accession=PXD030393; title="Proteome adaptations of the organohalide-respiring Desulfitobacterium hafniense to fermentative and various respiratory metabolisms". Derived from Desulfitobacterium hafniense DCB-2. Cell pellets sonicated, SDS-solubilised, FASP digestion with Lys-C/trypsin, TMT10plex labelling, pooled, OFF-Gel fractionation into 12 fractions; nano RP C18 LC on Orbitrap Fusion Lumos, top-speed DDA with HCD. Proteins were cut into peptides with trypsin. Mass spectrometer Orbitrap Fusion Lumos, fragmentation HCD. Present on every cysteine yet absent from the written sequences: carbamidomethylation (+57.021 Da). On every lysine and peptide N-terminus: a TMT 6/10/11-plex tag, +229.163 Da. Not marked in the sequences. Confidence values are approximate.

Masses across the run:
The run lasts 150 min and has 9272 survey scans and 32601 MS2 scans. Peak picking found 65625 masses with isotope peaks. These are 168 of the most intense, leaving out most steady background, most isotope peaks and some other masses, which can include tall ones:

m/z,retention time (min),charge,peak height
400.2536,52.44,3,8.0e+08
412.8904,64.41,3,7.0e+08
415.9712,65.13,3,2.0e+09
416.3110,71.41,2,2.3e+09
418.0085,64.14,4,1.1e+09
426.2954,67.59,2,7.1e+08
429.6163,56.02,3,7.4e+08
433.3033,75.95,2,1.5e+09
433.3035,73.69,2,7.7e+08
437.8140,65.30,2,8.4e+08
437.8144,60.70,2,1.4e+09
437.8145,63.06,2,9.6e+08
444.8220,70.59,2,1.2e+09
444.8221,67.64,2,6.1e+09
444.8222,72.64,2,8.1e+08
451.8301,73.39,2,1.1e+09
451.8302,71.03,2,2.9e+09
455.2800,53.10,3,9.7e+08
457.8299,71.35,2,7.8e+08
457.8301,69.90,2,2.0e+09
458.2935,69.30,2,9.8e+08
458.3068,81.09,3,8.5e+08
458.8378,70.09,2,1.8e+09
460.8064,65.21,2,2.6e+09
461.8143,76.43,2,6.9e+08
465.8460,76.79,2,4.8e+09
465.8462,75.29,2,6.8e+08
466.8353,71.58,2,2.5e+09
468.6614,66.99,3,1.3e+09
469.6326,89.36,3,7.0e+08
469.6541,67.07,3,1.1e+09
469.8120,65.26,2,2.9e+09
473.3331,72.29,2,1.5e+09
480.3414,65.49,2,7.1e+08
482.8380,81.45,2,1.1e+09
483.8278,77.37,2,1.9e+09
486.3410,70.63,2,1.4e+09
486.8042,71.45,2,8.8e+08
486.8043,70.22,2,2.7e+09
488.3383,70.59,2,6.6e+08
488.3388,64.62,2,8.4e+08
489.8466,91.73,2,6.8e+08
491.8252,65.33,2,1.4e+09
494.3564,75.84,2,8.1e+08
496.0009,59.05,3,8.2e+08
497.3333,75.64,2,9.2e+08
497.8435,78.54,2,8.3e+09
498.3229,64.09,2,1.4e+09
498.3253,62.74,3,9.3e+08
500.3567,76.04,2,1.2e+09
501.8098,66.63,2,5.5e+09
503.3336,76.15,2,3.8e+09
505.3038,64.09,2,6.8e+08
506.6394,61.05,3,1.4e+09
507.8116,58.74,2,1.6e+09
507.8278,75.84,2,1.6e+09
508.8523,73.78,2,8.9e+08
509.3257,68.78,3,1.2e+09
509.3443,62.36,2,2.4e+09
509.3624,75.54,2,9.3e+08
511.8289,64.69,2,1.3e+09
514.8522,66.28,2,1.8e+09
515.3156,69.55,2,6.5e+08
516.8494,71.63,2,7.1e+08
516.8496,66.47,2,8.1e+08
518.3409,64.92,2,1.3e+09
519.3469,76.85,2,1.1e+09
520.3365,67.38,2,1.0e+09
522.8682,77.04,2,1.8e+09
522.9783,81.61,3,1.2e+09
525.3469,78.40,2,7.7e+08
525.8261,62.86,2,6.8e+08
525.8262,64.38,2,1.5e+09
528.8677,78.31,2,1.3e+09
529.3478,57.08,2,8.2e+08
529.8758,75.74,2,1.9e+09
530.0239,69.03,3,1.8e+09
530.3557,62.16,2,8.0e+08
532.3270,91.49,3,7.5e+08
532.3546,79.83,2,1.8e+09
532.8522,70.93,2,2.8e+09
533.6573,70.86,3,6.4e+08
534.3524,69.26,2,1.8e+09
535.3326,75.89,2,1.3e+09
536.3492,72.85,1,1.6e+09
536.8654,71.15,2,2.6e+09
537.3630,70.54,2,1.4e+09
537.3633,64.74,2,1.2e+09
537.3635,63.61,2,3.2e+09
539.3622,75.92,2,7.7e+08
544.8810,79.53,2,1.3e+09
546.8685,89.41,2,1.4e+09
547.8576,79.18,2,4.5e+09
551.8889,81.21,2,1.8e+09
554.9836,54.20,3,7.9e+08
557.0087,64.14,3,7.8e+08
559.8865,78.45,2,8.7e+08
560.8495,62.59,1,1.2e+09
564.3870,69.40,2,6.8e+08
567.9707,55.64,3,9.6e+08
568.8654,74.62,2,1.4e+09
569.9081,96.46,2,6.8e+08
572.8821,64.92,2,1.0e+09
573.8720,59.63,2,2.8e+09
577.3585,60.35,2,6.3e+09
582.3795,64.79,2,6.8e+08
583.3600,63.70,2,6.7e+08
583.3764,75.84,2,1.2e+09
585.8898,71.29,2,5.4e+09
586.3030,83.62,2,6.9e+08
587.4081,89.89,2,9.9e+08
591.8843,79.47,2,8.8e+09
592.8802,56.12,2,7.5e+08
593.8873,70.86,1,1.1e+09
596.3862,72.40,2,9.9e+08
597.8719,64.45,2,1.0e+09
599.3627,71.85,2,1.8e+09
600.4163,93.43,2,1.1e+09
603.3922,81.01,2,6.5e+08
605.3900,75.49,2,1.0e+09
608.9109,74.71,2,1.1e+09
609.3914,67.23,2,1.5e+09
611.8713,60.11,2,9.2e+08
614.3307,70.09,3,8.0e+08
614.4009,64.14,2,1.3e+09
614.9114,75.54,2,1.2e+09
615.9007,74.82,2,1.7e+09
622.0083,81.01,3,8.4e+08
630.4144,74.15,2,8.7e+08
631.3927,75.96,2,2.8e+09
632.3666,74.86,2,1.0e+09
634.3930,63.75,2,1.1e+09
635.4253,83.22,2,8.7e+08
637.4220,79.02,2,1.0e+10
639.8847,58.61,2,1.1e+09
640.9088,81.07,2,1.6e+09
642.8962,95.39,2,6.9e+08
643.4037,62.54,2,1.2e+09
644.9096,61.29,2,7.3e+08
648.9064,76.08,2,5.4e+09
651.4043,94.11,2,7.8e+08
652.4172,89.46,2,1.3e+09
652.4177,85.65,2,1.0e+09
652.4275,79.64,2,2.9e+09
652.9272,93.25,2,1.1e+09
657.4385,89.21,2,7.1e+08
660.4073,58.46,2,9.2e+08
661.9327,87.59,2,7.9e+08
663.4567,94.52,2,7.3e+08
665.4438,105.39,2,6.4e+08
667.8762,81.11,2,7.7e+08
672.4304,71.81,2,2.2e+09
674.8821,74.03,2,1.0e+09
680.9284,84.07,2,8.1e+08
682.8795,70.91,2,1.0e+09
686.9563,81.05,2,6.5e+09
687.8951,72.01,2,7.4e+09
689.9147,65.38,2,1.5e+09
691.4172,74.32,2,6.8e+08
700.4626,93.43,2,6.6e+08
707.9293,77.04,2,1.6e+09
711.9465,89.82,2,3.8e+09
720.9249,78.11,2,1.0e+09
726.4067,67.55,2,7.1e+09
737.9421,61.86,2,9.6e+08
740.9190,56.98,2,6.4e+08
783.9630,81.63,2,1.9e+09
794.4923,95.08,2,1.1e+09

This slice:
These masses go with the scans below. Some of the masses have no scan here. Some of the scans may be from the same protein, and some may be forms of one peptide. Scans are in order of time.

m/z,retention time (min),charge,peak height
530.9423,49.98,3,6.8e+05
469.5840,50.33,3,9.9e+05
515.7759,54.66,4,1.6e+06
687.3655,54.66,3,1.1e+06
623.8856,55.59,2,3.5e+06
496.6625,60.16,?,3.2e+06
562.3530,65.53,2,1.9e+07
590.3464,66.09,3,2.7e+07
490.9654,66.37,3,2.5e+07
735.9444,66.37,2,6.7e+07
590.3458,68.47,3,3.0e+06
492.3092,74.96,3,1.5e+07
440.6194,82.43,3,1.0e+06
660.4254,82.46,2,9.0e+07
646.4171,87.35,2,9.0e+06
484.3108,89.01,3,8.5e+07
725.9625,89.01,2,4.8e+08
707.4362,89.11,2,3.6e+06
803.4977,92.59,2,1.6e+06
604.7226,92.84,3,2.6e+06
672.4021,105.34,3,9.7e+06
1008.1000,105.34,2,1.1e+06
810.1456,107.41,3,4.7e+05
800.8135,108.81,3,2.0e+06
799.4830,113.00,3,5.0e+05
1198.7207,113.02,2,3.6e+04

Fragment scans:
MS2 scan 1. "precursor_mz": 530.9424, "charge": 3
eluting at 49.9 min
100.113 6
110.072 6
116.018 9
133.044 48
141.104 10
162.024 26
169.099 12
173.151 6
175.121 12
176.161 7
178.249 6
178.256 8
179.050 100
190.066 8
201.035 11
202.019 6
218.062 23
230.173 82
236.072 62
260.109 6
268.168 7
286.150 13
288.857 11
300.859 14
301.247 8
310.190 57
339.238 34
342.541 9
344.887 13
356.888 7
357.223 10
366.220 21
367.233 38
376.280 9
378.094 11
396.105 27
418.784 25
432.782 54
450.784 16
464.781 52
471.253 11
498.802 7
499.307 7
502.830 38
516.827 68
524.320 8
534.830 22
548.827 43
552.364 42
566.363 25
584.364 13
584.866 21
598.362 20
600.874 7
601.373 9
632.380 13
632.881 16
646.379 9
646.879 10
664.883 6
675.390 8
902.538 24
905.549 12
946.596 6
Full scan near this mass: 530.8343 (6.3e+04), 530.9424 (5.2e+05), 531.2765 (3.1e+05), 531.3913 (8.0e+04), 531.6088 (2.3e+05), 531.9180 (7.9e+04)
Proposed peptide: HM[Oxidation]GKPAVCGC (very strong)
Source protein: Pyruvate, phosphate dikinase (Dhaf_4251, B8FUI7)
Assigned peaks: immonium H 110.072, immonium C(cam) 133.044, y(1)+ 179.050, y(2)-H2O+ 218.062, intact tag 230.173, y(2)+ 236.072, int PAV 268.168, b(3)++ 286.150, a(1)+ 339.238, b(1)+ 367.233, y(3)-H2O+ 378.094, y(3)+ 396.105, b(4)++ 464.781, b(6)++ 548.827, b(7)++ 598.362

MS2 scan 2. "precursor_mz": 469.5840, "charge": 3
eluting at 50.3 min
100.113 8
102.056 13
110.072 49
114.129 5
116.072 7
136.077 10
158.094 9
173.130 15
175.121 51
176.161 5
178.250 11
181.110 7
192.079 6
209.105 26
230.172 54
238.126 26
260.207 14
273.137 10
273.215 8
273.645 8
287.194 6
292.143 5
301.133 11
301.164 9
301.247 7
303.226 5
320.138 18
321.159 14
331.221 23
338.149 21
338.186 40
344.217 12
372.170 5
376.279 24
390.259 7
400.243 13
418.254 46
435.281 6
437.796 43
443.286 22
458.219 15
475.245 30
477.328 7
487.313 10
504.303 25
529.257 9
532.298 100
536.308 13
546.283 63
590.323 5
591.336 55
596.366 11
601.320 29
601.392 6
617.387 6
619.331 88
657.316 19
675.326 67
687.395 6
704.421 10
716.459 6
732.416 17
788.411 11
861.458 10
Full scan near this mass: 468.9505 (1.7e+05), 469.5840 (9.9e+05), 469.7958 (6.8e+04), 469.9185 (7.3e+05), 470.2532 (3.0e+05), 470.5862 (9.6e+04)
Proposed peptide: TSNSLEAHYR (very strong)
Source protein: Pyruvate, phosphate dikinase (Dhaf_4251, B8FUI7)
Assigned peaks: immonium E 102.056, immonium H 110.072, immonium Y 136.077, y(1)-NH3+ 158.094, y(1)+ 175.121, int AH-CO 181.110, int AH 209.105, intact tag 230.172, y(3)++ 238.126, int HY-CO 273.137, y(4)++ 273.645, int HY 301.133, a(1)+ 303.226, int EAH-H2O 320.138, y(2)-NH3+ 321.159, b(1)+ 331.221, int EAH 338.149, y(2)+ 338.186, int AHY 372.170, a(2)+ 390.259, b(2)-H2O+ 400.243, b(2)+ 418.254, y(3)-NH3+ 458.219, y(3)+ 475.245, a(3)+ 504.303, y(4)-NH3+ 529.257, b(3)+ 532.298, y(4)+ 546.283, a(4)+ 591.336, b(4)-H2O+ 601.320, b(4)+ 619.331, y(5)-H2O+ 657.316, y(5)+ 675.326, a(5)+ 704.421, b(5)+ 732.416, y(6)+ 788.411, b(6)+ 861.458

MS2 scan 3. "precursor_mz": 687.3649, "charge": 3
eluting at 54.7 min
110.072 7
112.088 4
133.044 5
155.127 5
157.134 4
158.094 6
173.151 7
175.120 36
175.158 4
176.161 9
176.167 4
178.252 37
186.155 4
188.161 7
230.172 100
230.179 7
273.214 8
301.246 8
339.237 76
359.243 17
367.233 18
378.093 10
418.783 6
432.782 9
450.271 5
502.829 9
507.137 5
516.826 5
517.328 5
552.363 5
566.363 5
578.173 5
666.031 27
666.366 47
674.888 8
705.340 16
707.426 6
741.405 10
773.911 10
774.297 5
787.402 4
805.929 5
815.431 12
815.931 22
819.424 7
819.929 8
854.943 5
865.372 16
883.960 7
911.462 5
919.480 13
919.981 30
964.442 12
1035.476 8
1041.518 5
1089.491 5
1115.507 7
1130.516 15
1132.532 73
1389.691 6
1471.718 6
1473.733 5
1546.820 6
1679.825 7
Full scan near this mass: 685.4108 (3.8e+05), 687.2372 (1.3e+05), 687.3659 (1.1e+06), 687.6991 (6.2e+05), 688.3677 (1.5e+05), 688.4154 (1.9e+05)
Against scan 1, this peptide measures about 469.27 Da heavier. Recurring here: that scan's b(1)+. Moved by the same mass: that scan's y(2)+ to 705.340 (y(6)+ here), y(3)+ to 865.372 (y(7)+ here).
Proposed peptide: HM[Oxidation]GKPAVCGCEALR (very strong)
Source protein: Pyruvate, phosphate dikinase (Dhaf_4251, B8FUI7)
Assigned peaks: immonium H 110.072, immonium R-NH3 112.088, immonium C(cam) 133.044, y(1)-NH3+ 158.094, y(1)+ 175.120, intact tag 230.172, a(1)+ 339.237, y(3)+ 359.243, b(1)+ 367.233, int CGC 378.093, b(2)-CH4SO+ 450.271, int CGCE 507.137, p-CH4SO+++ 666.031, p-CH4SO+++ isotope 666.366, y(6)+ 705.340, y(12)++ 773.911, y(7)+ 865.372, y(8)+ 964.442, y(9)+ 1035.476, y(10)-NH3+ 1115.507, y(10)+ 1132.532, y(12)+ 1546.820

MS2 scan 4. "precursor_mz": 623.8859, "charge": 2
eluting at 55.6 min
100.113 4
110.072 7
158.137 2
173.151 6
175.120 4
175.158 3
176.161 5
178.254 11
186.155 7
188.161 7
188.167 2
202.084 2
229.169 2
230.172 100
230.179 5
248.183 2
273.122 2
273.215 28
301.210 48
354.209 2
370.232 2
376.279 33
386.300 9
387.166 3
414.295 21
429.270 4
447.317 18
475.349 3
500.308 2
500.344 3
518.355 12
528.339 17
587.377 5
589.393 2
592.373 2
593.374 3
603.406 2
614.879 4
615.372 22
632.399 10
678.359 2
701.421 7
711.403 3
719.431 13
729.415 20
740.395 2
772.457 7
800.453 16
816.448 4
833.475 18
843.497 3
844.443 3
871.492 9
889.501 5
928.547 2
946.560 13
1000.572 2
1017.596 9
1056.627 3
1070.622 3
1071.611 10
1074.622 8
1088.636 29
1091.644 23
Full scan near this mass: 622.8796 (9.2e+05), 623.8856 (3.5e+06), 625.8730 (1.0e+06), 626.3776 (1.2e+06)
Proposed peptide: AINSNAAK (very strong)
Source protein: Site-specific DNA-methyltransferase (adenine-specific) (Dhaf_0179, B8FZG4)
Assigned peaks: int NS 202.084, intact tag 230.172, int SNA 273.122, a(1)+ 273.215, b(1)+ 301.210, y(1)+ 376.279, a(2)+ 386.300, int NSNA 387.166, b(2)+ 414.295, y(2)+ 447.317, a(3)+ 500.344, y(3)+ 518.355, b(3)+ 528.339, a(4)+ 587.377, p-H2O++ 614.879, b(4)+ 615.372, y(4)+ 632.399, y(5)-H2O+ 701.421, b(5)-H2O+ 711.403, y(5)+ 719.431, b(5)+ 729.415, a(6)+ 772.457, b(6)+ 800.453, y(6)-NH3+ 816.448, y(6)+ 833.475, a(7)+ 843.497, b(7)+ 871.492, y(7)-H2O+ 928.547, y(7)+ 946.560

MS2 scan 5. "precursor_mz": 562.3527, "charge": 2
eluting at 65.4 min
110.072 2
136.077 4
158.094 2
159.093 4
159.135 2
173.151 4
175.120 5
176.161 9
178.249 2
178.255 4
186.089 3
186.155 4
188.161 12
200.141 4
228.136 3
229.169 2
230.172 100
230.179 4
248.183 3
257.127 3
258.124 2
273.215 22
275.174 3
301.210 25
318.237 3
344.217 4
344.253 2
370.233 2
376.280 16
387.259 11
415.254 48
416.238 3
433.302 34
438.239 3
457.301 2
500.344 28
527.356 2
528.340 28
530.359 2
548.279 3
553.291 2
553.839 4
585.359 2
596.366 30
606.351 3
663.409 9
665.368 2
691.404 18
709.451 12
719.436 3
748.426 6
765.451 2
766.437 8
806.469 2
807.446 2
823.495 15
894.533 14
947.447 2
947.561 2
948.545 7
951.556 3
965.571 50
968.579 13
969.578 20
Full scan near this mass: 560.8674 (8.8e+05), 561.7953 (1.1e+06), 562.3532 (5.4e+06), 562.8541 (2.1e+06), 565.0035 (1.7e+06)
Proposed peptide: AGGIYGK (strong)
Source protein: Preprotein translocase, YajC subunit (Dhaf_3621, B8FQV1)
Assigned peaks: immonium Y 136.077, int GGI 228.136, intact tag 230.172, a(1)+ 273.215, b(1)+ 301.210, y(1)+ 376.280, a(3)+ 387.259, b(3)+ 415.254, y(2)+ 433.302, a(4)+ 500.344, b(4)+ 528.340, p-NH3++ 553.839, y(3)+ 596.366, a(5)+ 663.409, b(5)+ 691.404, y(4)+ 709.451, b(6)+ 748.426, y(6)-NH3+ 806.469, y(6)+ 823.495

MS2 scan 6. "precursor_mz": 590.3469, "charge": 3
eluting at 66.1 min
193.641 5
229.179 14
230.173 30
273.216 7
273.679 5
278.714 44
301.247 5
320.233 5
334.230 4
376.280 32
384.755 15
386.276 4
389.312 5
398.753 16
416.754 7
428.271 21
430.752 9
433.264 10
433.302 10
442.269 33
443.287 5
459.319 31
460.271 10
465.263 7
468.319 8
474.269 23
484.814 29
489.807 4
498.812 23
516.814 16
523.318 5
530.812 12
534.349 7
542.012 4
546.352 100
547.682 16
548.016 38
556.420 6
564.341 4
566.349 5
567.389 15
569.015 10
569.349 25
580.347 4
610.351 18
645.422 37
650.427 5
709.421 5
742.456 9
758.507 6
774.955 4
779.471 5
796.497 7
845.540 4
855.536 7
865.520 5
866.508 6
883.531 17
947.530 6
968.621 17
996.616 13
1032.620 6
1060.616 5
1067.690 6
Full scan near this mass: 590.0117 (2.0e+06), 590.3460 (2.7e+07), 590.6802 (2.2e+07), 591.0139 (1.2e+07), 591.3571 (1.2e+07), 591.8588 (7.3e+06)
Proposed peptide: RVVM[Oxidation]ESLVSM[Oxidation]K (very strong)
Source protein: Delta-aminolevulinic acid dehydratase (Dhaf_3351, B8G2L9)
Assigned peaks: b(1)++ 193.641, intact tag 230.173, y(1)+ 376.280, b(1)+ 386.276, b(5)++ 430.752, y(2)-CH4SO+ 459.319, b(6)-H2O++ 465.263, b(2)-NH3+ 468.319, b(6)++ 474.269, y(2)+ 523.318, b(7)++ 530.812, y(3)-CH4SO+ 546.352, a(3)+ 556.420, b(3)-NH3+ 567.389, p-CH4SO+++ 569.015, b(8)++ 580.347, y(3)+ 610.351, y(4)-CH4SO+ 645.422, y(4)+ 709.421, y(5)-CH4SO+ 758.507, b(5)-CH4SO+ 796.497, y(6)-CH4SO+ 845.540, b(6)-CH4SO+ 883.531, b(6)+ 947.530, b(7)-CH4SO+ 996.616, a(7)+ 1032.620, b(7)+ 1060.616

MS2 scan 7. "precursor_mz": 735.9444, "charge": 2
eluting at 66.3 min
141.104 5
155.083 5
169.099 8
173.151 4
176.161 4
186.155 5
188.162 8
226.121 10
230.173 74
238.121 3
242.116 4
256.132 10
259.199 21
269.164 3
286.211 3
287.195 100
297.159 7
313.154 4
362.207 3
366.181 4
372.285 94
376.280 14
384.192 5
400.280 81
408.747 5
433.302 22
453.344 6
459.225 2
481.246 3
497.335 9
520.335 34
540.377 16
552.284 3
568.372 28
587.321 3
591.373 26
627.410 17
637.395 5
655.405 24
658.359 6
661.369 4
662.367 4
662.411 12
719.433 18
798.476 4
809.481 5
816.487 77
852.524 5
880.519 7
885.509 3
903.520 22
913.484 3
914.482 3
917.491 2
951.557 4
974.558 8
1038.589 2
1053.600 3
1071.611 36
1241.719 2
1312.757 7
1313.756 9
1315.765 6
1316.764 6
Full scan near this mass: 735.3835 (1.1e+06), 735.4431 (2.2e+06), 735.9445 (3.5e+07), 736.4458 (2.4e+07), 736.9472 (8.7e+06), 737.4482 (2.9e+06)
Proposed peptide: GLPASPGAASGK (very strong)
Source protein: Pyruvate, phosphate dikinase (Dhaf_4251, B8FUI7)
Assigned peaks: int PA-CO 141.104, int PG 155.083, int PA 169.099, int PGA 226.121, intact tag 230.173, int PAS-H2O 238.121, int SPG 242.116, int PAS 256.132, a(1)+ 259.199, b(1)+ 287.195, int PGAA 297.159, int ASPG 313.154, a(2)+ 372.285, y(1)+ 376.280, int PGAAS 384.192, b(2)+ 400.280, y(7)++ 408.747, y(2)+ 433.302, int PASPGA 481.246, b(3)+ 497.335, y(3)+ 520.335, a(4)+ 540.377, b(4)+ 568.372, y(4)+ 591.373, a(5)+ 627.410, b(5)-H2O+ 637.395, b(5)+ 655.405, y(5)+ 662.411, y(6)+ 719.433, y(7)-H2O+ 798.476, b(7)+ 809.481, y(7)+ 816.487, a(8)+ 852.524, b(8)+ 880.519, y(8)-H2O+ 885.509, y(8)+ 903.520, b(9)+ 951.557, y(9)+ 974.558, b(10)+ 1038.589, y(10)-H2O+ 1053.600, y(10)+ 1071.611

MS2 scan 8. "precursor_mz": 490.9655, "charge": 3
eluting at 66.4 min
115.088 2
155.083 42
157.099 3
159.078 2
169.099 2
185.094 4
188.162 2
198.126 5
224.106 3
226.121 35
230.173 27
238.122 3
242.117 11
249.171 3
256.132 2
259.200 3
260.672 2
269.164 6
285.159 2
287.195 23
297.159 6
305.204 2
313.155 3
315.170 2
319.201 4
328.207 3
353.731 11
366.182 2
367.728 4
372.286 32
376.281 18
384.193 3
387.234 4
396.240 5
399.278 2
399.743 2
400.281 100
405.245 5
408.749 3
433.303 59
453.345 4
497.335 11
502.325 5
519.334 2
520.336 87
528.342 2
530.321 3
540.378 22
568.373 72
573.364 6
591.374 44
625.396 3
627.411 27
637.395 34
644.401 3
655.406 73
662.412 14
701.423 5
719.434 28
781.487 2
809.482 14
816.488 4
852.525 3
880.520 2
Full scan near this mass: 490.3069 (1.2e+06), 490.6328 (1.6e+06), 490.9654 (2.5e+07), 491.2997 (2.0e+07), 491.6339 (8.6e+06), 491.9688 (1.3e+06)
The same neutral mass as scan 7, at another charge and at about the same time. The peaks in common include that scan's y(1)+, y(2)+, y(3)+, y(4)+, y(5)+, y(6)+, y(7)+ and y(7)++.
Proposed peptide: GLPASPGAASGK (very strong)
Source protein: Pyruvate, phosphate dikinase (Dhaf_4251, B8FUI7)
Assigned peaks: int PG 155.083, int SP-CO 157.099, int AS 159.078, int PA 169.099, int SP 185.094, int SPG-H2O 224.106, int PGA 226.121, intact tag 230.173, int PAS-H2O 238.122, int SPG 242.117, int PAS 256.132, a(1)+ 259.200, y(3)++ 260.672, b(1)+ 287.195, int PGAA 297.159, int ASPG 313.155, a(2)+ 372.286, y(1)+ 376.281, int PGAAS 384.193, y(7)-H2O++ 399.743, b(2)+ 400.281, y(7)++ 408.749, y(2)+ 433.303, b(3)+ 497.335, y(3)-H2O+ 502.325, y(3)+ 520.336, a(4)+ 540.378, b(4)+ 568.373, y(4)-H2O+ 573.364, y(4)+ 591.374, a(5)+ 627.411, b(5)-H2O+ 637.395, y(5)-H2O+ 644.401, b(5)+ 655.406, y(5)+ 662.412, y(6)-H2O+ 701.423, y(6)+ 719.434, a(7)+ 781.487, b(7)+ 809.482, y(7)+ 816.488, a(8)+ 852.525, b(8)+ 880.520

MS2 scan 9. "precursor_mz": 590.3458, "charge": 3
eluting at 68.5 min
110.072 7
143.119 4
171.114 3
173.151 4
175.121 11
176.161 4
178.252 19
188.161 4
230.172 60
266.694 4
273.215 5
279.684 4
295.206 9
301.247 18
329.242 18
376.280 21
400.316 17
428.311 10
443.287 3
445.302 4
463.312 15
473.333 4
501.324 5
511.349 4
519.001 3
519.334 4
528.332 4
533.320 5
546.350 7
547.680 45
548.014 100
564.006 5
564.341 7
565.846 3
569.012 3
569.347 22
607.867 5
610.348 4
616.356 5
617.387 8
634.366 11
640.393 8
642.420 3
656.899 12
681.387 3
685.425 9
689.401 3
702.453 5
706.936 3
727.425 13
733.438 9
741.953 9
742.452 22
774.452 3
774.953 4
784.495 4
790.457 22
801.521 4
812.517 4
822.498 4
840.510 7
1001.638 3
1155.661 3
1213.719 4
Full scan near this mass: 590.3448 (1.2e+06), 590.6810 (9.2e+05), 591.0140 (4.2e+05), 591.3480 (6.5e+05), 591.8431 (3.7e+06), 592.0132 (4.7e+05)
Proposed peptide: TTTTVGLGQAM[Oxidation]SK (moderate)
Source protein: Formate--tetrahydrofolate ligase 1 (fhs1, Q251P8), if the peptide is right
Assigned peaks: intact tag 230.172, y(1)+ 376.280, y(2)-H2O+ 445.302, y(2)+ 463.312, b(3)+ 533.320, y(3)-CH4SO+ 546.350, y(3)+ 610.348, b(4)-H2O+ 616.356, y(4)-CH4SO+ 617.387, b(4)+ 634.366, y(4)+ 681.387, b(5)+ 733.438, b(6)+ 790.457

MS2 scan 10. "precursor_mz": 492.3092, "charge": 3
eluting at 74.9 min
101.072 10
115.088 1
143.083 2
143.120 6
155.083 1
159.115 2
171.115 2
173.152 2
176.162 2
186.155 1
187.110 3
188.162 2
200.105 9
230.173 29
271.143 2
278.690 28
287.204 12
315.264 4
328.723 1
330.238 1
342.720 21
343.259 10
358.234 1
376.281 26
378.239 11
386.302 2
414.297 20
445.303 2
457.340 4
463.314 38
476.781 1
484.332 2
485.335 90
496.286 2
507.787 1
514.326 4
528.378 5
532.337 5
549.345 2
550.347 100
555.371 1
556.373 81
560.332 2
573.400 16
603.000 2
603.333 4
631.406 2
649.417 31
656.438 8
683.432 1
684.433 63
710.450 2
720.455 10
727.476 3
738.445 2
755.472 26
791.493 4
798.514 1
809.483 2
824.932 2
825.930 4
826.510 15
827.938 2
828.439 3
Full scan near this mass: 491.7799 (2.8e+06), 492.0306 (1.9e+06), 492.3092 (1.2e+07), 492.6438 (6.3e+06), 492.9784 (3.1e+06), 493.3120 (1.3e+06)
Proposed peptide: LAAAQAAVSSK (very strong)
Source protein: Pyruvate, phosphate dikinase (Dhaf_4251, B8FUI7)
Assigned peaks: immonium Q 101.072, int AA-CO 115.088, int AA 143.083, int AV-CO 143.120, int VS-CO 159.115, int AV 171.115, int VS 187.110, int AQ 200.105, intact tag 230.173, int AAQ 271.143, a(1)+ 315.264, b(1)+ 343.259, y(1)+ 376.281, a(2)+ 386.302, b(2)+ 414.297, y(2)-H2O+ 445.303, a(3)+ 457.340, y(2)+ 463.314, b(3)+ 485.335, a(4)+ 528.378, y(3)-H2O+ 532.337, y(3)+ 550.347, b(4)+ 556.373, y(4)-H2O+ 631.406, y(4)+ 649.417, a(5)+ 656.438, b(5)+ 684.433, y(5)+ 720.455, a(6)+ 727.476, b(6)-NH3+ 738.445, b(6)+ 755.472, y(6)+ 791.493, a(7)+ 798.514, b(7)-NH3+ 809.483, b(7)+ 826.510

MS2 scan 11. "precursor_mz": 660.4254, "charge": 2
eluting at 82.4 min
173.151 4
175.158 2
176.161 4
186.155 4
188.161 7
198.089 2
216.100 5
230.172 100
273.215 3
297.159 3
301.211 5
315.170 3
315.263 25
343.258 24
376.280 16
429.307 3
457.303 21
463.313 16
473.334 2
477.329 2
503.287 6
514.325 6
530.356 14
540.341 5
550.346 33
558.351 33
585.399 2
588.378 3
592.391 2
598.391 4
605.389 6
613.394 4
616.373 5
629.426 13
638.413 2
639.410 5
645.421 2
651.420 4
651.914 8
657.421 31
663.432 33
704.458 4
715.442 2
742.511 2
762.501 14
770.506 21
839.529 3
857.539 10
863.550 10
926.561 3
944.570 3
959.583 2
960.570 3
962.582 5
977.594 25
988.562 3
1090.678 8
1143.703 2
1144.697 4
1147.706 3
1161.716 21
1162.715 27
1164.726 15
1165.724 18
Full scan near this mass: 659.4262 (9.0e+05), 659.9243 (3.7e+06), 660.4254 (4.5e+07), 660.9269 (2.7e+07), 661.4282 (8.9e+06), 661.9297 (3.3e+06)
Proposed peptide: INTVLSSK (very strong)
Source protein: Flagellar protein FliL (Dhaf_4144, B8FTR0)
Assigned peaks: int NT-H2O 198.089, int NT 216.100, intact tag 230.172, int NTV-H2O 297.159, int NTV 315.170, a(1)+ 315.263, b(1)+ 343.258, y(1)+ 376.280, a(2)+ 429.307, b(2)+ 457.303, y(2)+ 463.313, a(3)+ 530.356, b(3)-H2O+ 540.341, y(3)+ 550.346, b(3)+ 558.351, a(4)+ 629.426, b(4)-H2O+ 639.410, y(4)-H2O+ 645.421, p-H2O++ 651.420, p-NH3++ 651.914, b(4)+ 657.421, y(4)+ 663.432, a(5)+ 742.511, y(5)+ 762.501, b(5)+ 770.506, b(6)-H2O+ 839.529, b(6)+ 857.539, y(6)+ 863.550, b(7)-H2O+ 926.561, b(7)+ 944.570, y(7)-H2O+ 959.583, y(7)-NH3+ 960.570, y(7)+ 977.594

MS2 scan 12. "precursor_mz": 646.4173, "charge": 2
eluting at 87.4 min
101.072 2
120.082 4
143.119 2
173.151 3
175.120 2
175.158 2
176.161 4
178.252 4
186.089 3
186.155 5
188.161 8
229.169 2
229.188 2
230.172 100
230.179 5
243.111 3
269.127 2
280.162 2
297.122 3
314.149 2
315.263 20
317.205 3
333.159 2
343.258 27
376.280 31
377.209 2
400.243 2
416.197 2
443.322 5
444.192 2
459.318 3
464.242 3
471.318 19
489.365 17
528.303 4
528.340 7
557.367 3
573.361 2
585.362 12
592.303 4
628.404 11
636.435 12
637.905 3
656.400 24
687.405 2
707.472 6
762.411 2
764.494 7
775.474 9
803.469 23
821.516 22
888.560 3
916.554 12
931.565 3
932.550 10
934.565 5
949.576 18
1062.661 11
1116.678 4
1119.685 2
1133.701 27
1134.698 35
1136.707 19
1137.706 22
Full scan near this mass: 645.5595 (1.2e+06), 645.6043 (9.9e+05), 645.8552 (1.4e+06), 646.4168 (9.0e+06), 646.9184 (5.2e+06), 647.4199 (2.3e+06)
Proposed peptide: LQGGAFLK (very strong)
Source protein: Flagellar protein FliL (Dhaf_4144, B8FTR0)
Assigned peaks: immonium Q 101.072, immonium F 120.082, int QG 186.089, intact tag 230.172, int QGG 243.111, int QGGA 314.149, a(1)+ 315.263, int GGAF 333.159, b(1)+ 343.258, y(1)+ 376.280, a(2)+ 443.322, b(2)+ 471.318, y(2)+ 489.365, b(3)+ 528.340, a(4)+ 557.367, b(4)+ 585.362, a(5)+ 628.404, y(3)+ 636.435, p-NH3++ 637.905, b(5)+ 656.400, y(4)+ 707.472, y(5)+ 764.494, a(6)+ 775.474, b(6)+ 803.469, y(6)+ 821.516, a(7)+ 888.560, b(7)+ 916.554, y(7)-NH3+ 932.550, y(7)+ 949.576

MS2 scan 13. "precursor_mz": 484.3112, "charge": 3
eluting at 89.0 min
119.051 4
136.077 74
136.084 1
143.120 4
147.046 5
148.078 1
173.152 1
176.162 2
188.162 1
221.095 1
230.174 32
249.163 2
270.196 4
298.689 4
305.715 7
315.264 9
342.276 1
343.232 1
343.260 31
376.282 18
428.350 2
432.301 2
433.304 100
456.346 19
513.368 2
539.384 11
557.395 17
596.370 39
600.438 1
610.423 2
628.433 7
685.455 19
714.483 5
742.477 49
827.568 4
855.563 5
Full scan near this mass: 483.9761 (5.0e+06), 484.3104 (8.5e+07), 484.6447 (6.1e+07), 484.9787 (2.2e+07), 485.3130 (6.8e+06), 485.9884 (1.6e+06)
Compared with scan 5, the neutral mass is about 327.22 Da heavier. The peaks in common include scan 5's y(1)+, y(2)+ and y(3)+. Shifted by that mass: that scan's b(1)+ to 628.433 (b(4)+ here), b(3)+ to 742.477 (b(6)+ here), b(4)+ to 855.563 (b(7)+ here).
Proposed peptide: IITAGGIYGK (very strong)
Source protein: Preprotein translocase, YajC subunit (Dhaf_3621, B8FQV1)
Assigned peaks: immonium Y 136.077, int YG 221.095, intact tag 230.174, y(3)++ 298.689, a(1)+ 315.264, b(1)+ 343.260, y(1)+ 376.282, a(2)+ 428.350, y(2)+ 433.304, b(2)+ 456.346, b(3)-H2O+ 539.384, b(3)+ 557.395, y(3)+ 596.370, a(4)+ 600.438, b(4)-H2O+ 610.423, b(4)+ 628.433, b(5)+ 685.455, a(6)+ 714.483, b(6)+ 742.477, a(7)+ 827.568, b(7)+ 855.563

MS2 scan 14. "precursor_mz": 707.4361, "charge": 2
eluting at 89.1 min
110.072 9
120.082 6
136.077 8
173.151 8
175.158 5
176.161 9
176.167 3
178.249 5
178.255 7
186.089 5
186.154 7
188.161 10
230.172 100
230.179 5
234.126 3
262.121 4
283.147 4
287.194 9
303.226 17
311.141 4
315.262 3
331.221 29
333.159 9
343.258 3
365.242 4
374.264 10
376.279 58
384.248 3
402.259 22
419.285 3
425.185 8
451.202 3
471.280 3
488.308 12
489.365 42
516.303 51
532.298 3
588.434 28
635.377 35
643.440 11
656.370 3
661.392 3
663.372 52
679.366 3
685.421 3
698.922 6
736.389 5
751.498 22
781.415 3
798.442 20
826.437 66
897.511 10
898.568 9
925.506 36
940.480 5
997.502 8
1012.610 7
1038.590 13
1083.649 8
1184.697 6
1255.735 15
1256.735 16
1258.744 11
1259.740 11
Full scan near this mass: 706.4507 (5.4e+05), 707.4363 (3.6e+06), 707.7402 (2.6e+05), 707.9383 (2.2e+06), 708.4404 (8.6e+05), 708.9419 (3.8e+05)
Proposed peptide: TANFYVIK (very strong)
Source protein: N-acetylmuramoyl-L-alanine amidase (Dhaf_4484, B8FWI7)
Assigned peaks: immonium F 120.082, immonium Y 136.077, int AN 186.089, intact tag 230.172, int NF-CO 234.126, int NF 262.121, int FY-CO 283.147, a(1)+ 303.226, int FY 311.141, b(1)+ 331.221, int ANF 333.159, a(2)+ 374.264, y(1)+ 376.279, b(2)-H2O+ 384.248, b(2)+ 402.259, int NFY 425.185, a(3)+ 488.308, y(2)+ 489.365, b(3)+ 516.303, y(3)+ 588.434, a(4)+ 635.377, b(4)+ 663.372, p-NH3++ 698.922, y(4)+ 751.498, a(5)+ 798.442, b(5)+ 826.437, a(6)+ 897.511, y(5)+ 898.568, b(6)+ 925.506, y(6)+ 1012.610, b(7)+ 1038.590, y(7)+ 1083.649

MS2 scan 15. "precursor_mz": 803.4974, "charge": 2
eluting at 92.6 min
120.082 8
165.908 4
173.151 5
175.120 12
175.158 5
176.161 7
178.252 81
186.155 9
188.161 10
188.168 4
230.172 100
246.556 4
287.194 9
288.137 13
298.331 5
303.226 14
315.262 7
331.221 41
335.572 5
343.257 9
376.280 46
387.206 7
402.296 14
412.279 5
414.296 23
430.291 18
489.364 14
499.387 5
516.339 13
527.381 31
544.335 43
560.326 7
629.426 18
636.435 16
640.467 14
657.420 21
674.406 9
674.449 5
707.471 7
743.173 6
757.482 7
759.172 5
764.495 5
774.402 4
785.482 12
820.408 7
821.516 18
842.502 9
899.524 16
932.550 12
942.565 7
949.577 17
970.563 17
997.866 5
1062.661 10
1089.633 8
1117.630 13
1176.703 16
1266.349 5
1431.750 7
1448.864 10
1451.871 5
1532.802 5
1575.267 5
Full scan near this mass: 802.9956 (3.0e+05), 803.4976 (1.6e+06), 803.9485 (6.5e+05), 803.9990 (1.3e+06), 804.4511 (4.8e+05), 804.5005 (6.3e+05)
Compared with scan 12, the neutral mass is about 314.16 Da heavier. The peaks in common include that scan's y(1)+, y(2)+, y(3)+, y(4)+, y(5)+, y(6)+ and y(7)+. Shifted by that mass: that scan's b(1)+ to 657.420 (b(4)+ here), b(2)+ to 785.482 (b(5)+ here), b(3)+ to 842.502 (b(6)+ here), b(4)+ to 899.524 (b(7)+ here), b(5)+ to 970.563 (b(8)+ here).
Proposed peptide: TVNLQGGAFLK (very strong)
Source protein: Flagellar protein FliL (Dhaf_4144, B8FTR0)
Assigned peaks: immonium F 120.082, intact tag 230.172, a(1)+ 303.226, b(1)+ 331.221, y(1)+ 376.280, a(2)+ 402.296, b(2)-H2O+ 412.279, b(2)+ 430.291, y(2)+ 489.364, a(3)+ 516.339, b(3)+ 544.335, a(4)+ 629.426, y(3)+ 636.435, b(4)+ 657.420, y(4)+ 707.471, a(5)+ 757.482, y(5)+ 764.495, b(5)+ 785.482, y(6)+ 821.516, b(6)+ 842.502, b(7)+ 899.524, y(7)-NH3+ 932.550, a(8)+ 942.565, y(7)+ 949.577, b(8)+ 970.563, y(8)+ 1062.661, a(9)+ 1089.633, b(9)+ 1117.630, y(9)+ 1176.703

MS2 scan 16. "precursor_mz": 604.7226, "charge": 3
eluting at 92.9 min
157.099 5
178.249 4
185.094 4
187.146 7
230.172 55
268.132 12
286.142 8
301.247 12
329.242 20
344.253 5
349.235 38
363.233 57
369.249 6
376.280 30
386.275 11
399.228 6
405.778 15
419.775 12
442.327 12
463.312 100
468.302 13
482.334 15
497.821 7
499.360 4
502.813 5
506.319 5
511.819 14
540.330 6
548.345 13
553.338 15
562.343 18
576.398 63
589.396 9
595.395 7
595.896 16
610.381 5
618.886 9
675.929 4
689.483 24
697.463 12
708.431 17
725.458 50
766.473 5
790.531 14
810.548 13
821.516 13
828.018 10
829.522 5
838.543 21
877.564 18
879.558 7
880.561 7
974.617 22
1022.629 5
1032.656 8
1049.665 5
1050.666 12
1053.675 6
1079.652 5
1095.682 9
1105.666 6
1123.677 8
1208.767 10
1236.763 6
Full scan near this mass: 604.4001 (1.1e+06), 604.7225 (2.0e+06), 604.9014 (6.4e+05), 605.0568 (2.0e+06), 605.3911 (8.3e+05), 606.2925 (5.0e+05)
Proposed peptide: RIPEIPSTLISK (very strong)
Source protein: YcdC (Dhaf_1808, B8FQG2)
Assigned peaks: int PS-CO 157.099, int PS 185.094, intact tag 230.172, int PST-H2O 268.132, int PST 286.142, b(4)++ 363.233, y(1)+ 376.280, b(1)+ 386.275, int IPST 399.228, b(5)++ 419.775, y(2)+ 463.312, b(6)++ 468.302, b(2)-NH3+ 482.334, b(2)+ 499.360, b(7)-H2O++ 502.813, b(7)++ 511.819, b(8)-H2O++ 553.338, b(8)++ 562.343, y(3)+ 576.398, b(9)++ 618.886, y(4)+ 689.483, a(4)+ 697.463, b(4)-NH3+ 708.431, b(4)+ 725.458, y(5)+ 790.531, a(5)+ 810.548, b(5)-NH3+ 821.516, b(5)+ 838.543, y(6)+ 877.564, y(7)+ 974.617, b(7)+ 1022.629, a(8)+ 1095.682, b(8)-H2O+ 1105.666, b(8)+ 1123.677, a(9)+ 1208.767, b(9)+ 1236.763

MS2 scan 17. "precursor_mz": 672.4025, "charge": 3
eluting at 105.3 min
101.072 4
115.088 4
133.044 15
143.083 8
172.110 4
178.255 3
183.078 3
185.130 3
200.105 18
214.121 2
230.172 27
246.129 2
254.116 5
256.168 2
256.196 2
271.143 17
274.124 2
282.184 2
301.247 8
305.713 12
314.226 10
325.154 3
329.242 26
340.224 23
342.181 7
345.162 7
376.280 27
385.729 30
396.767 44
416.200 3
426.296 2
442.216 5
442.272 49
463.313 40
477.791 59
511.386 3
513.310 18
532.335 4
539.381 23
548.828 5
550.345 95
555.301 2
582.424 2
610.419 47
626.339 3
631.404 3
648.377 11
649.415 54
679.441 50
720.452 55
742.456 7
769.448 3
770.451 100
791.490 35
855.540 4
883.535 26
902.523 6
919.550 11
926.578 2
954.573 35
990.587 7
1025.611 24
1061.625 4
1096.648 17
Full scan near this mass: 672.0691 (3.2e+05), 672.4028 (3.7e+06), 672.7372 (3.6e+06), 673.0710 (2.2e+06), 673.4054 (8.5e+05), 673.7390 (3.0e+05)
Against scan 10, this peptide measures about 540.28 Da heavier. Recurring here: scan 10's y(1)+, y(2)+, y(3)+, y(4)+, y(5)+ and y(6)+. Moved by the same mass: that scan's b(1)+ to 883.535 (b(6)+ here), b(2)+ to 954.573 (b(7)+ here), b(3)+ to 1025.611 (b(8)+ here), b(4)+ to 1096.648 (b(9)+ here).
Proposed peptide: VPIACLAAAQAAVSSK (very strong)
Source protein: Pyruvate, phosphate dikinase (Dhaf_4251, B8FUI7)
Assigned peaks: immonium Q 101.072, int AA-CO 115.088, immonium C(cam) 133.044, int AA 143.083, int AQ-CO 172.110, int IA 185.130, int AQ 200.105, int AAA 214.121, intact tag 230.172, int CL-CO 246.129, int LAA 256.168, int AAQ 271.143, int CL 274.124, int PIA 282.184, a(1)+ 301.247, b(1)+ 329.242, int AAAQ 342.181, int IAC 345.162, y(1)+ 376.280, int ACLA 416.200, b(2)+ 426.296, int PIAC 442.216, y(2)+ 463.313, a(3)+ 511.386, y(3)-H2O+ 532.335, b(3)+ 539.381, y(3)+ 550.345, int PIACL 555.301, a(4)+ 582.424, b(4)+ 610.419, int PIACLA 626.339, y(4)-H2O+ 631.404, y(4)+ 649.415, y(5)+ 720.452, a(5)+ 742.456, b(5)+ 770.451, y(6)+ 791.490, a(6)+ 855.540, b(6)+ 883.535, y(7)-NH3+ 902.523, y(7)+ 919.550, a(7)+ 926.578, b(7)+ 954.573, y(8)+ 990.587, b(8)+ 1025.611, y(9)+ 1061.625, b(9)+ 1096.648

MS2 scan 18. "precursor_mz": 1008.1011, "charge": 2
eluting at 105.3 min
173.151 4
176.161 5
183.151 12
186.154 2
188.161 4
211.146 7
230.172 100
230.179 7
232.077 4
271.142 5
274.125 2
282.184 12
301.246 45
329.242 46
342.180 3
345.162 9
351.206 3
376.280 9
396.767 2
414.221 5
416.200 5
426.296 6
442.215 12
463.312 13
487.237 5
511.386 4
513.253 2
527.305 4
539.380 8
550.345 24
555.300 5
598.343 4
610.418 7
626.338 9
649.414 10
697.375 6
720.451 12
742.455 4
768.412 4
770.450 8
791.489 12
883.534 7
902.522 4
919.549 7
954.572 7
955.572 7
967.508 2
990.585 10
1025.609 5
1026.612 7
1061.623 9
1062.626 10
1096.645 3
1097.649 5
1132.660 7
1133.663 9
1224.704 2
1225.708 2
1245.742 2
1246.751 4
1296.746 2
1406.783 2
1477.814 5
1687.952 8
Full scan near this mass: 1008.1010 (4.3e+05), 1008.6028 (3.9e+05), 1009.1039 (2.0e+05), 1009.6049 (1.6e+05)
Same neutral mass as scan 17, at another charge and at about the same time. Recurring here: scan 17's y(2)+, y(3)+, y(4)+, y(5)+, y(6)+, y(7)+, y(8)+ and y(9)+.
Proposed peptide: VPIACLAAAQAAVSSK (very strong)
Source protein: Pyruvate, phosphate dikinase (Dhaf_4251, B8FUI7)
Assigned peaks: int PI-CO 183.151, int PI 211.146, intact tag 230.172, int AC 232.077, int AAQ 271.142, int CL 274.125, int PIA 282.184, a(1)+ 301.246, b(1)+ 329.242, int AAAQ 342.180, int IAC 345.162, y(1)+ 376.280, int ACLA 416.200, b(2)+ 426.296, int PIAC 442.215, y(2)+ 463.312, a(3)+ 511.386, b(3)+ 539.380, y(3)+ 550.345, int PIACL 555.300, b(4)+ 610.418, int PIACLA 626.338, y(4)+ 649.414, y(5)+ 720.451, a(5)+ 742.455, b(5)+ 770.450, y(6)+ 791.489, b(6)+ 883.534, y(7)-NH3+ 902.522, y(7)+ 919.549, b(7)+ 954.572, b(7)+ isotope 955.572, y(8)+ 990.585, b(8)+ 1025.609, b(8)+ isotope 1026.612, y(9)+ 1061.623, y(9)+ isotope 1062.626, b(9)+ 1096.645, y(10)+ 1132.660, y(10)+ isotope 1133.663, b(10)+ 1224.704, b(10)+ isotope 1225.708, y(11)+ 1245.742

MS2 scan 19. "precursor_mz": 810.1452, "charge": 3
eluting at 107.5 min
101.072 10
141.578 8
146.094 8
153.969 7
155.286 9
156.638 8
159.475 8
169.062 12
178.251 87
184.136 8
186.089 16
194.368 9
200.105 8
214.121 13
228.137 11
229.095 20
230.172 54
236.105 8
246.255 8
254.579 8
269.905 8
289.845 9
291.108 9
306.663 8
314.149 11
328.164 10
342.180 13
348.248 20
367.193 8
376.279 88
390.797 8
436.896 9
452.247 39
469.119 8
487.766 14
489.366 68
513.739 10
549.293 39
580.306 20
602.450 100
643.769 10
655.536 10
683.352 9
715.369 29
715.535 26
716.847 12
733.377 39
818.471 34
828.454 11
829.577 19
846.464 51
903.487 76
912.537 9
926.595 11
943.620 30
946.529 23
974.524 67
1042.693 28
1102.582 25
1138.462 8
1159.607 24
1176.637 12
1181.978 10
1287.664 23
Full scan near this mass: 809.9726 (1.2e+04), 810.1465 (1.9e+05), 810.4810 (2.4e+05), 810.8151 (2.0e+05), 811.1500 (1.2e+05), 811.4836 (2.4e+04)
Proposed peptide: TW[Dioxidation]PSLGAQGQVVNNIILK (strong)
Source protein: Transcriptional regulator, XRE family (Dhaf_3128, B8G090)
Assigned peaks: immonium Q 101.072, int QG 186.089, int AQ 200.105, int VN 214.121, int QV 228.137, int NN 229.095, intact tag 230.172, int QGQ 314.149, int VNN 328.164, int NNI 342.180, y(1)+ 376.279, y(2)+ 489.366, b(2)+ 549.293, y(3)+ 602.450, b(4)-H2O+ 715.369, y(4)+ 715.535, b(4)+ 733.377, a(5)+ 818.471, b(5)-H2O+ 828.454, y(5)+ 829.577, b(5)+ 846.464, b(6)+ 903.487, y(6)-NH3+ 926.595, y(6)+ 943.620, a(7)+ 946.529, b(7)+ 974.524, y(7)+ 1042.693, b(8)+ 1102.582, b(9)+ 1159.607, b(10)+ 1287.664

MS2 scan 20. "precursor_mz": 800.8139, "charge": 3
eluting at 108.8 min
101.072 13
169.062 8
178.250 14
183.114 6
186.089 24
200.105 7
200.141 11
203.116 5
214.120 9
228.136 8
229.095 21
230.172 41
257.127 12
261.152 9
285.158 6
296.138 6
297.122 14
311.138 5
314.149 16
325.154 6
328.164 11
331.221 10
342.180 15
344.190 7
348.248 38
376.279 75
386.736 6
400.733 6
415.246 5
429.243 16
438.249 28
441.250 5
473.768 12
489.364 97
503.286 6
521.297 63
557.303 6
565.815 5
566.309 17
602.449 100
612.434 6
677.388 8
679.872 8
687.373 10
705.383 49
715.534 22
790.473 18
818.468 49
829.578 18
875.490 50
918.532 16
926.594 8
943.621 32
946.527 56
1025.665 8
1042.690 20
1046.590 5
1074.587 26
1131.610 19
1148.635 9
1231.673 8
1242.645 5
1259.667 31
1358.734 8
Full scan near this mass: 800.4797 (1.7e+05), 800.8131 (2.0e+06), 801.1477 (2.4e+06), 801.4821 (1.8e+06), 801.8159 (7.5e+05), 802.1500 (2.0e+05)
Against scan 19, the neutral mass is about 27.99 Da lighter. The peaks in common include that scan's y(1)+, y(2)+, y(3)+, y(4)+, y(5)+, y(6)+ and y(7)+. Moved by the same mass: scan 19's b(2)+ to 521.297, b(4)+ to 705.383, b(5)+ to 818.468, b(6)+ to 875.490, b(7)+ to 946.527.
Proposed peptide: TW[Trp->Kynurenin]PSLGAQGQVVNNIILK (strong)
Source protein: Transcriptional regulator, XRE family (Dhaf_3128, B8G090)
Assigned peaks: immonium Q 101.072, int QG 186.089, int AQ 200.105, int QV-CO 200.141, int VN 214.120, int QV 228.136, int NN 229.095, intact tag 230.172, int GAQ 257.127, int GQV 285.158, int QGQ 314.149, int VNN 328.164, b(1)+ 331.221, int NNI 342.180, y(1)+ 376.279, int QVVN 441.250, y(2)+ 489.364, b(2)-H2O+ 503.286, b(2)+ 521.297, y(3)+ 602.449, a(4)+ 677.388, b(4)-H2O+ 687.373, b(4)+ 705.383, y(4)+ 715.534, a(5)+ 790.473, b(5)+ 818.468, y(5)+ 829.578, b(6)+ 875.490, a(7)+ 918.532, y(6)-NH3+ 926.594, y(6)+ 943.621, b(7)+ 946.527, y(7)-NH3+ 1025.665, y(7)+ 1042.690, a(8)+ 1046.590, b(8)+ 1074.587, b(9)+ 1131.610, a(10)+ 1231.673, b(10)-NH3+ 1242.645, b(10)+ 1259.667, b(11)+ 1358.734

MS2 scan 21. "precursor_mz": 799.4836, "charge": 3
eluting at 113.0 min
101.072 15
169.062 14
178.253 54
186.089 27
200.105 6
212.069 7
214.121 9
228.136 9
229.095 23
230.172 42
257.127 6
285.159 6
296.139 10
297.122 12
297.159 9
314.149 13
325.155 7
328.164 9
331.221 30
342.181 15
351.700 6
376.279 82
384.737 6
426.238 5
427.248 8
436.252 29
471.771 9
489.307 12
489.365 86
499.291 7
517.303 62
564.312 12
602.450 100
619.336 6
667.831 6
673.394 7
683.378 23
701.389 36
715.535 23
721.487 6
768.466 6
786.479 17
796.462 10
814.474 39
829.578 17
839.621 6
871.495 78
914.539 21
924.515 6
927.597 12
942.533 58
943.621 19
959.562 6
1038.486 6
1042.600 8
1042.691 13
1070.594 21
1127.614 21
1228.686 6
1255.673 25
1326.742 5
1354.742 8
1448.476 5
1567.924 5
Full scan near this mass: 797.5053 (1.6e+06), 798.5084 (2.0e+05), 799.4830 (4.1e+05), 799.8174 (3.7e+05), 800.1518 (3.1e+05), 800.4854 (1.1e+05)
Relative to scan 20, the neutral mass is about 3.99 Da lighter. The peaks in common include that scan's b(1)+, y(1)+, y(2)+, y(3)+, y(4)+, y(5)+, y(6)+ and y(7)+. Shifted by that mass: that scan's b(2)+ to 517.303, b(4)+ to 701.389, b(5)+ to 814.474, b(6)+ to 871.495, b(7)+ to 942.533.
Proposed peptide: TWPSLGAQGQVVNNIILK (very strong)
Source protein: Transcriptional regulator, XRE family (Dhaf_3128, B8G090)
Assigned peaks: immonium Q 101.072, int QG 186.089, int AQ 200.105, int VN 214.121, int QV 228.136, int NN 229.095, intact tag 230.172, int GAQ 257.127, int GQV 285.159, int QGQ 314.149, int VNN 328.164, b(1)+ 331.221, int NNI 342.181, y(1)+ 376.279, int PSLGA 426.238, a(2)+ 489.307, y(2)+ 489.365, b(2)-H2O+ 499.291, b(2)+ 517.303, y(3)+ 602.450, a(4)+ 673.394, b(4)-H2O+ 683.378, b(4)+ 701.389, y(4)+ 715.535, a(5)+ 786.479, b(5)-H2O+ 796.462, b(5)+ 814.474, y(5)+ 829.578, b(6)+ 871.495, a(7)+ 914.539, b(7)-H2O+ 924.515, b(7)+ 942.533, y(6)+ 943.621, a(8)+ 1042.600, y(7)+ 1042.691, b(8)+ 1070.594, b(9)+ 1127.614, b(10)+ 1255.673, a(11)+ 1326.742, b(11)+ 1354.742

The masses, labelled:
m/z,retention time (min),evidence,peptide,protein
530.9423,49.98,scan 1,HM[Oxidation]GKPAVCGC,"Pyruvate, phosphate dikinase (B8FUI7)"
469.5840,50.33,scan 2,TSNSLEAHYR,"Pyruvate, phosphate dikinase (B8FUI7)"
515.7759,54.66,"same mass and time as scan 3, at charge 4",HM[Oxidation]GKPAVCGCEALR,"Pyruvate, phosphate dikinase (B8FUI7)"
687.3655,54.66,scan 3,HM[Oxidation]GKPAVCGCEALR,"Pyruvate, phosphate dikinase (B8FUI7)"
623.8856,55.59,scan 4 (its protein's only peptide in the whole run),AINSNAAK,Site-specific DNA-methyltransferase (adenine-specific) (B8FZG4) (rests on one peptide)
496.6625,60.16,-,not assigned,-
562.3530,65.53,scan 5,AGGIYGK,"Preprotein translocase, YajC subunit (B8FQV1)"
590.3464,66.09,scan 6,RVVM[Oxidation]ESLVSM[Oxidation]K,Delta-aminolevulinic acid dehydratase (B8G2L9)
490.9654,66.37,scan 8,GLPASPGAASGK,"Pyruvate, phosphate dikinase (B8FUI7)"
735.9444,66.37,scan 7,GLPASPGAASGK,"Pyruvate, phosphate dikinase (B8FUI7)"
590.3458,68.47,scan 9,TTTTVGLGQAM[Oxidation]SK (uncertain),"fhs1, if the peptide is right"
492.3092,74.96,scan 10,LAAAQAAVSSK,"Pyruvate, phosphate dikinase (B8FUI7)"
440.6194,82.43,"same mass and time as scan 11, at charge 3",INTVLSSK,Flagellar protein FliL (B8FTR0)
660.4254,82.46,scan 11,INTVLSSK,Flagellar protein FliL (B8FTR0)
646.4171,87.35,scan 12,LQGGAFLK,Flagellar protein FliL (B8FTR0)
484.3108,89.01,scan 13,IITAGGIYGK,"Preprotein translocase, YajC subunit (B8FQV1)"
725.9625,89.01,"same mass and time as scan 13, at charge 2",IITAGGIYGK,"Preprotein translocase, YajC subunit (B8FQV1)"
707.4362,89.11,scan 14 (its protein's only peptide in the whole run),TANFYVIK,N-acetylmuramoyl-L-alanine amidase (B8FWI7) (rests on one peptide)
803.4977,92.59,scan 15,TVNLQGGAFLK,Flagellar protein FliL (B8FTR0)
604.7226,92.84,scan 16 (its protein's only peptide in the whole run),RIPEIPSTLISK,YcdC (B8FQG2) (rests on one peptide)
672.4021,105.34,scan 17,VPIACLAAAQAAVSSK,"Pyruvate, phosphate dikinase (B8FUI7)"
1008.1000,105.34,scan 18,VPIACLAAAQAAVSSK,"Pyruvate, phosphate dikinase (B8FUI7)"
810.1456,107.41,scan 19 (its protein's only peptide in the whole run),TW[Dioxidation]PSLGAQGQVVNNIILK,"Transcriptional regulator, XRE family (B8G090) (rests on one peptide)"
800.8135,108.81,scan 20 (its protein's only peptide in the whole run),TW[Trp->Kynurenin]PSLGAQGQVVNNIILK,"Transcriptional regulator, XRE family (B8G090) (rests on one peptide)"
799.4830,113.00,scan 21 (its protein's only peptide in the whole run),TWPSLGAQGQVVNNIILK,"Transcriptional regulator, XRE family (B8G090) (rests on one peptide)"
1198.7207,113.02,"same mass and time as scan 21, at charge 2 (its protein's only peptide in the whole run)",TWPSLGAQGQVVNNIILK,"Transcriptional regulator, XRE family (B8G090) (rests on one peptide)"

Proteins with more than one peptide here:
- Scans 1, 2, 3, 7, 8, 10, 17 and 18: 6 peptides of Pyruvate, phosphate dikinase (Dhaf_4251, B8FUI7). These scans cover residues 308-317, 393-404, 460-473 and 865-880 of its 882 residues.
- Scans 5 and 13: 2 peptides of Preprotein translocase, YajC subunit (Dhaf_3621, B8FQV1). These scans cover residues 47-56 of its 118 residues.
- Scans 11, 12 and 15: 3 peptides of Flagellar protein FliL (Dhaf_4144, B8FTR0). These scans cover residues 58-68 and 95-102 of its 142 residues.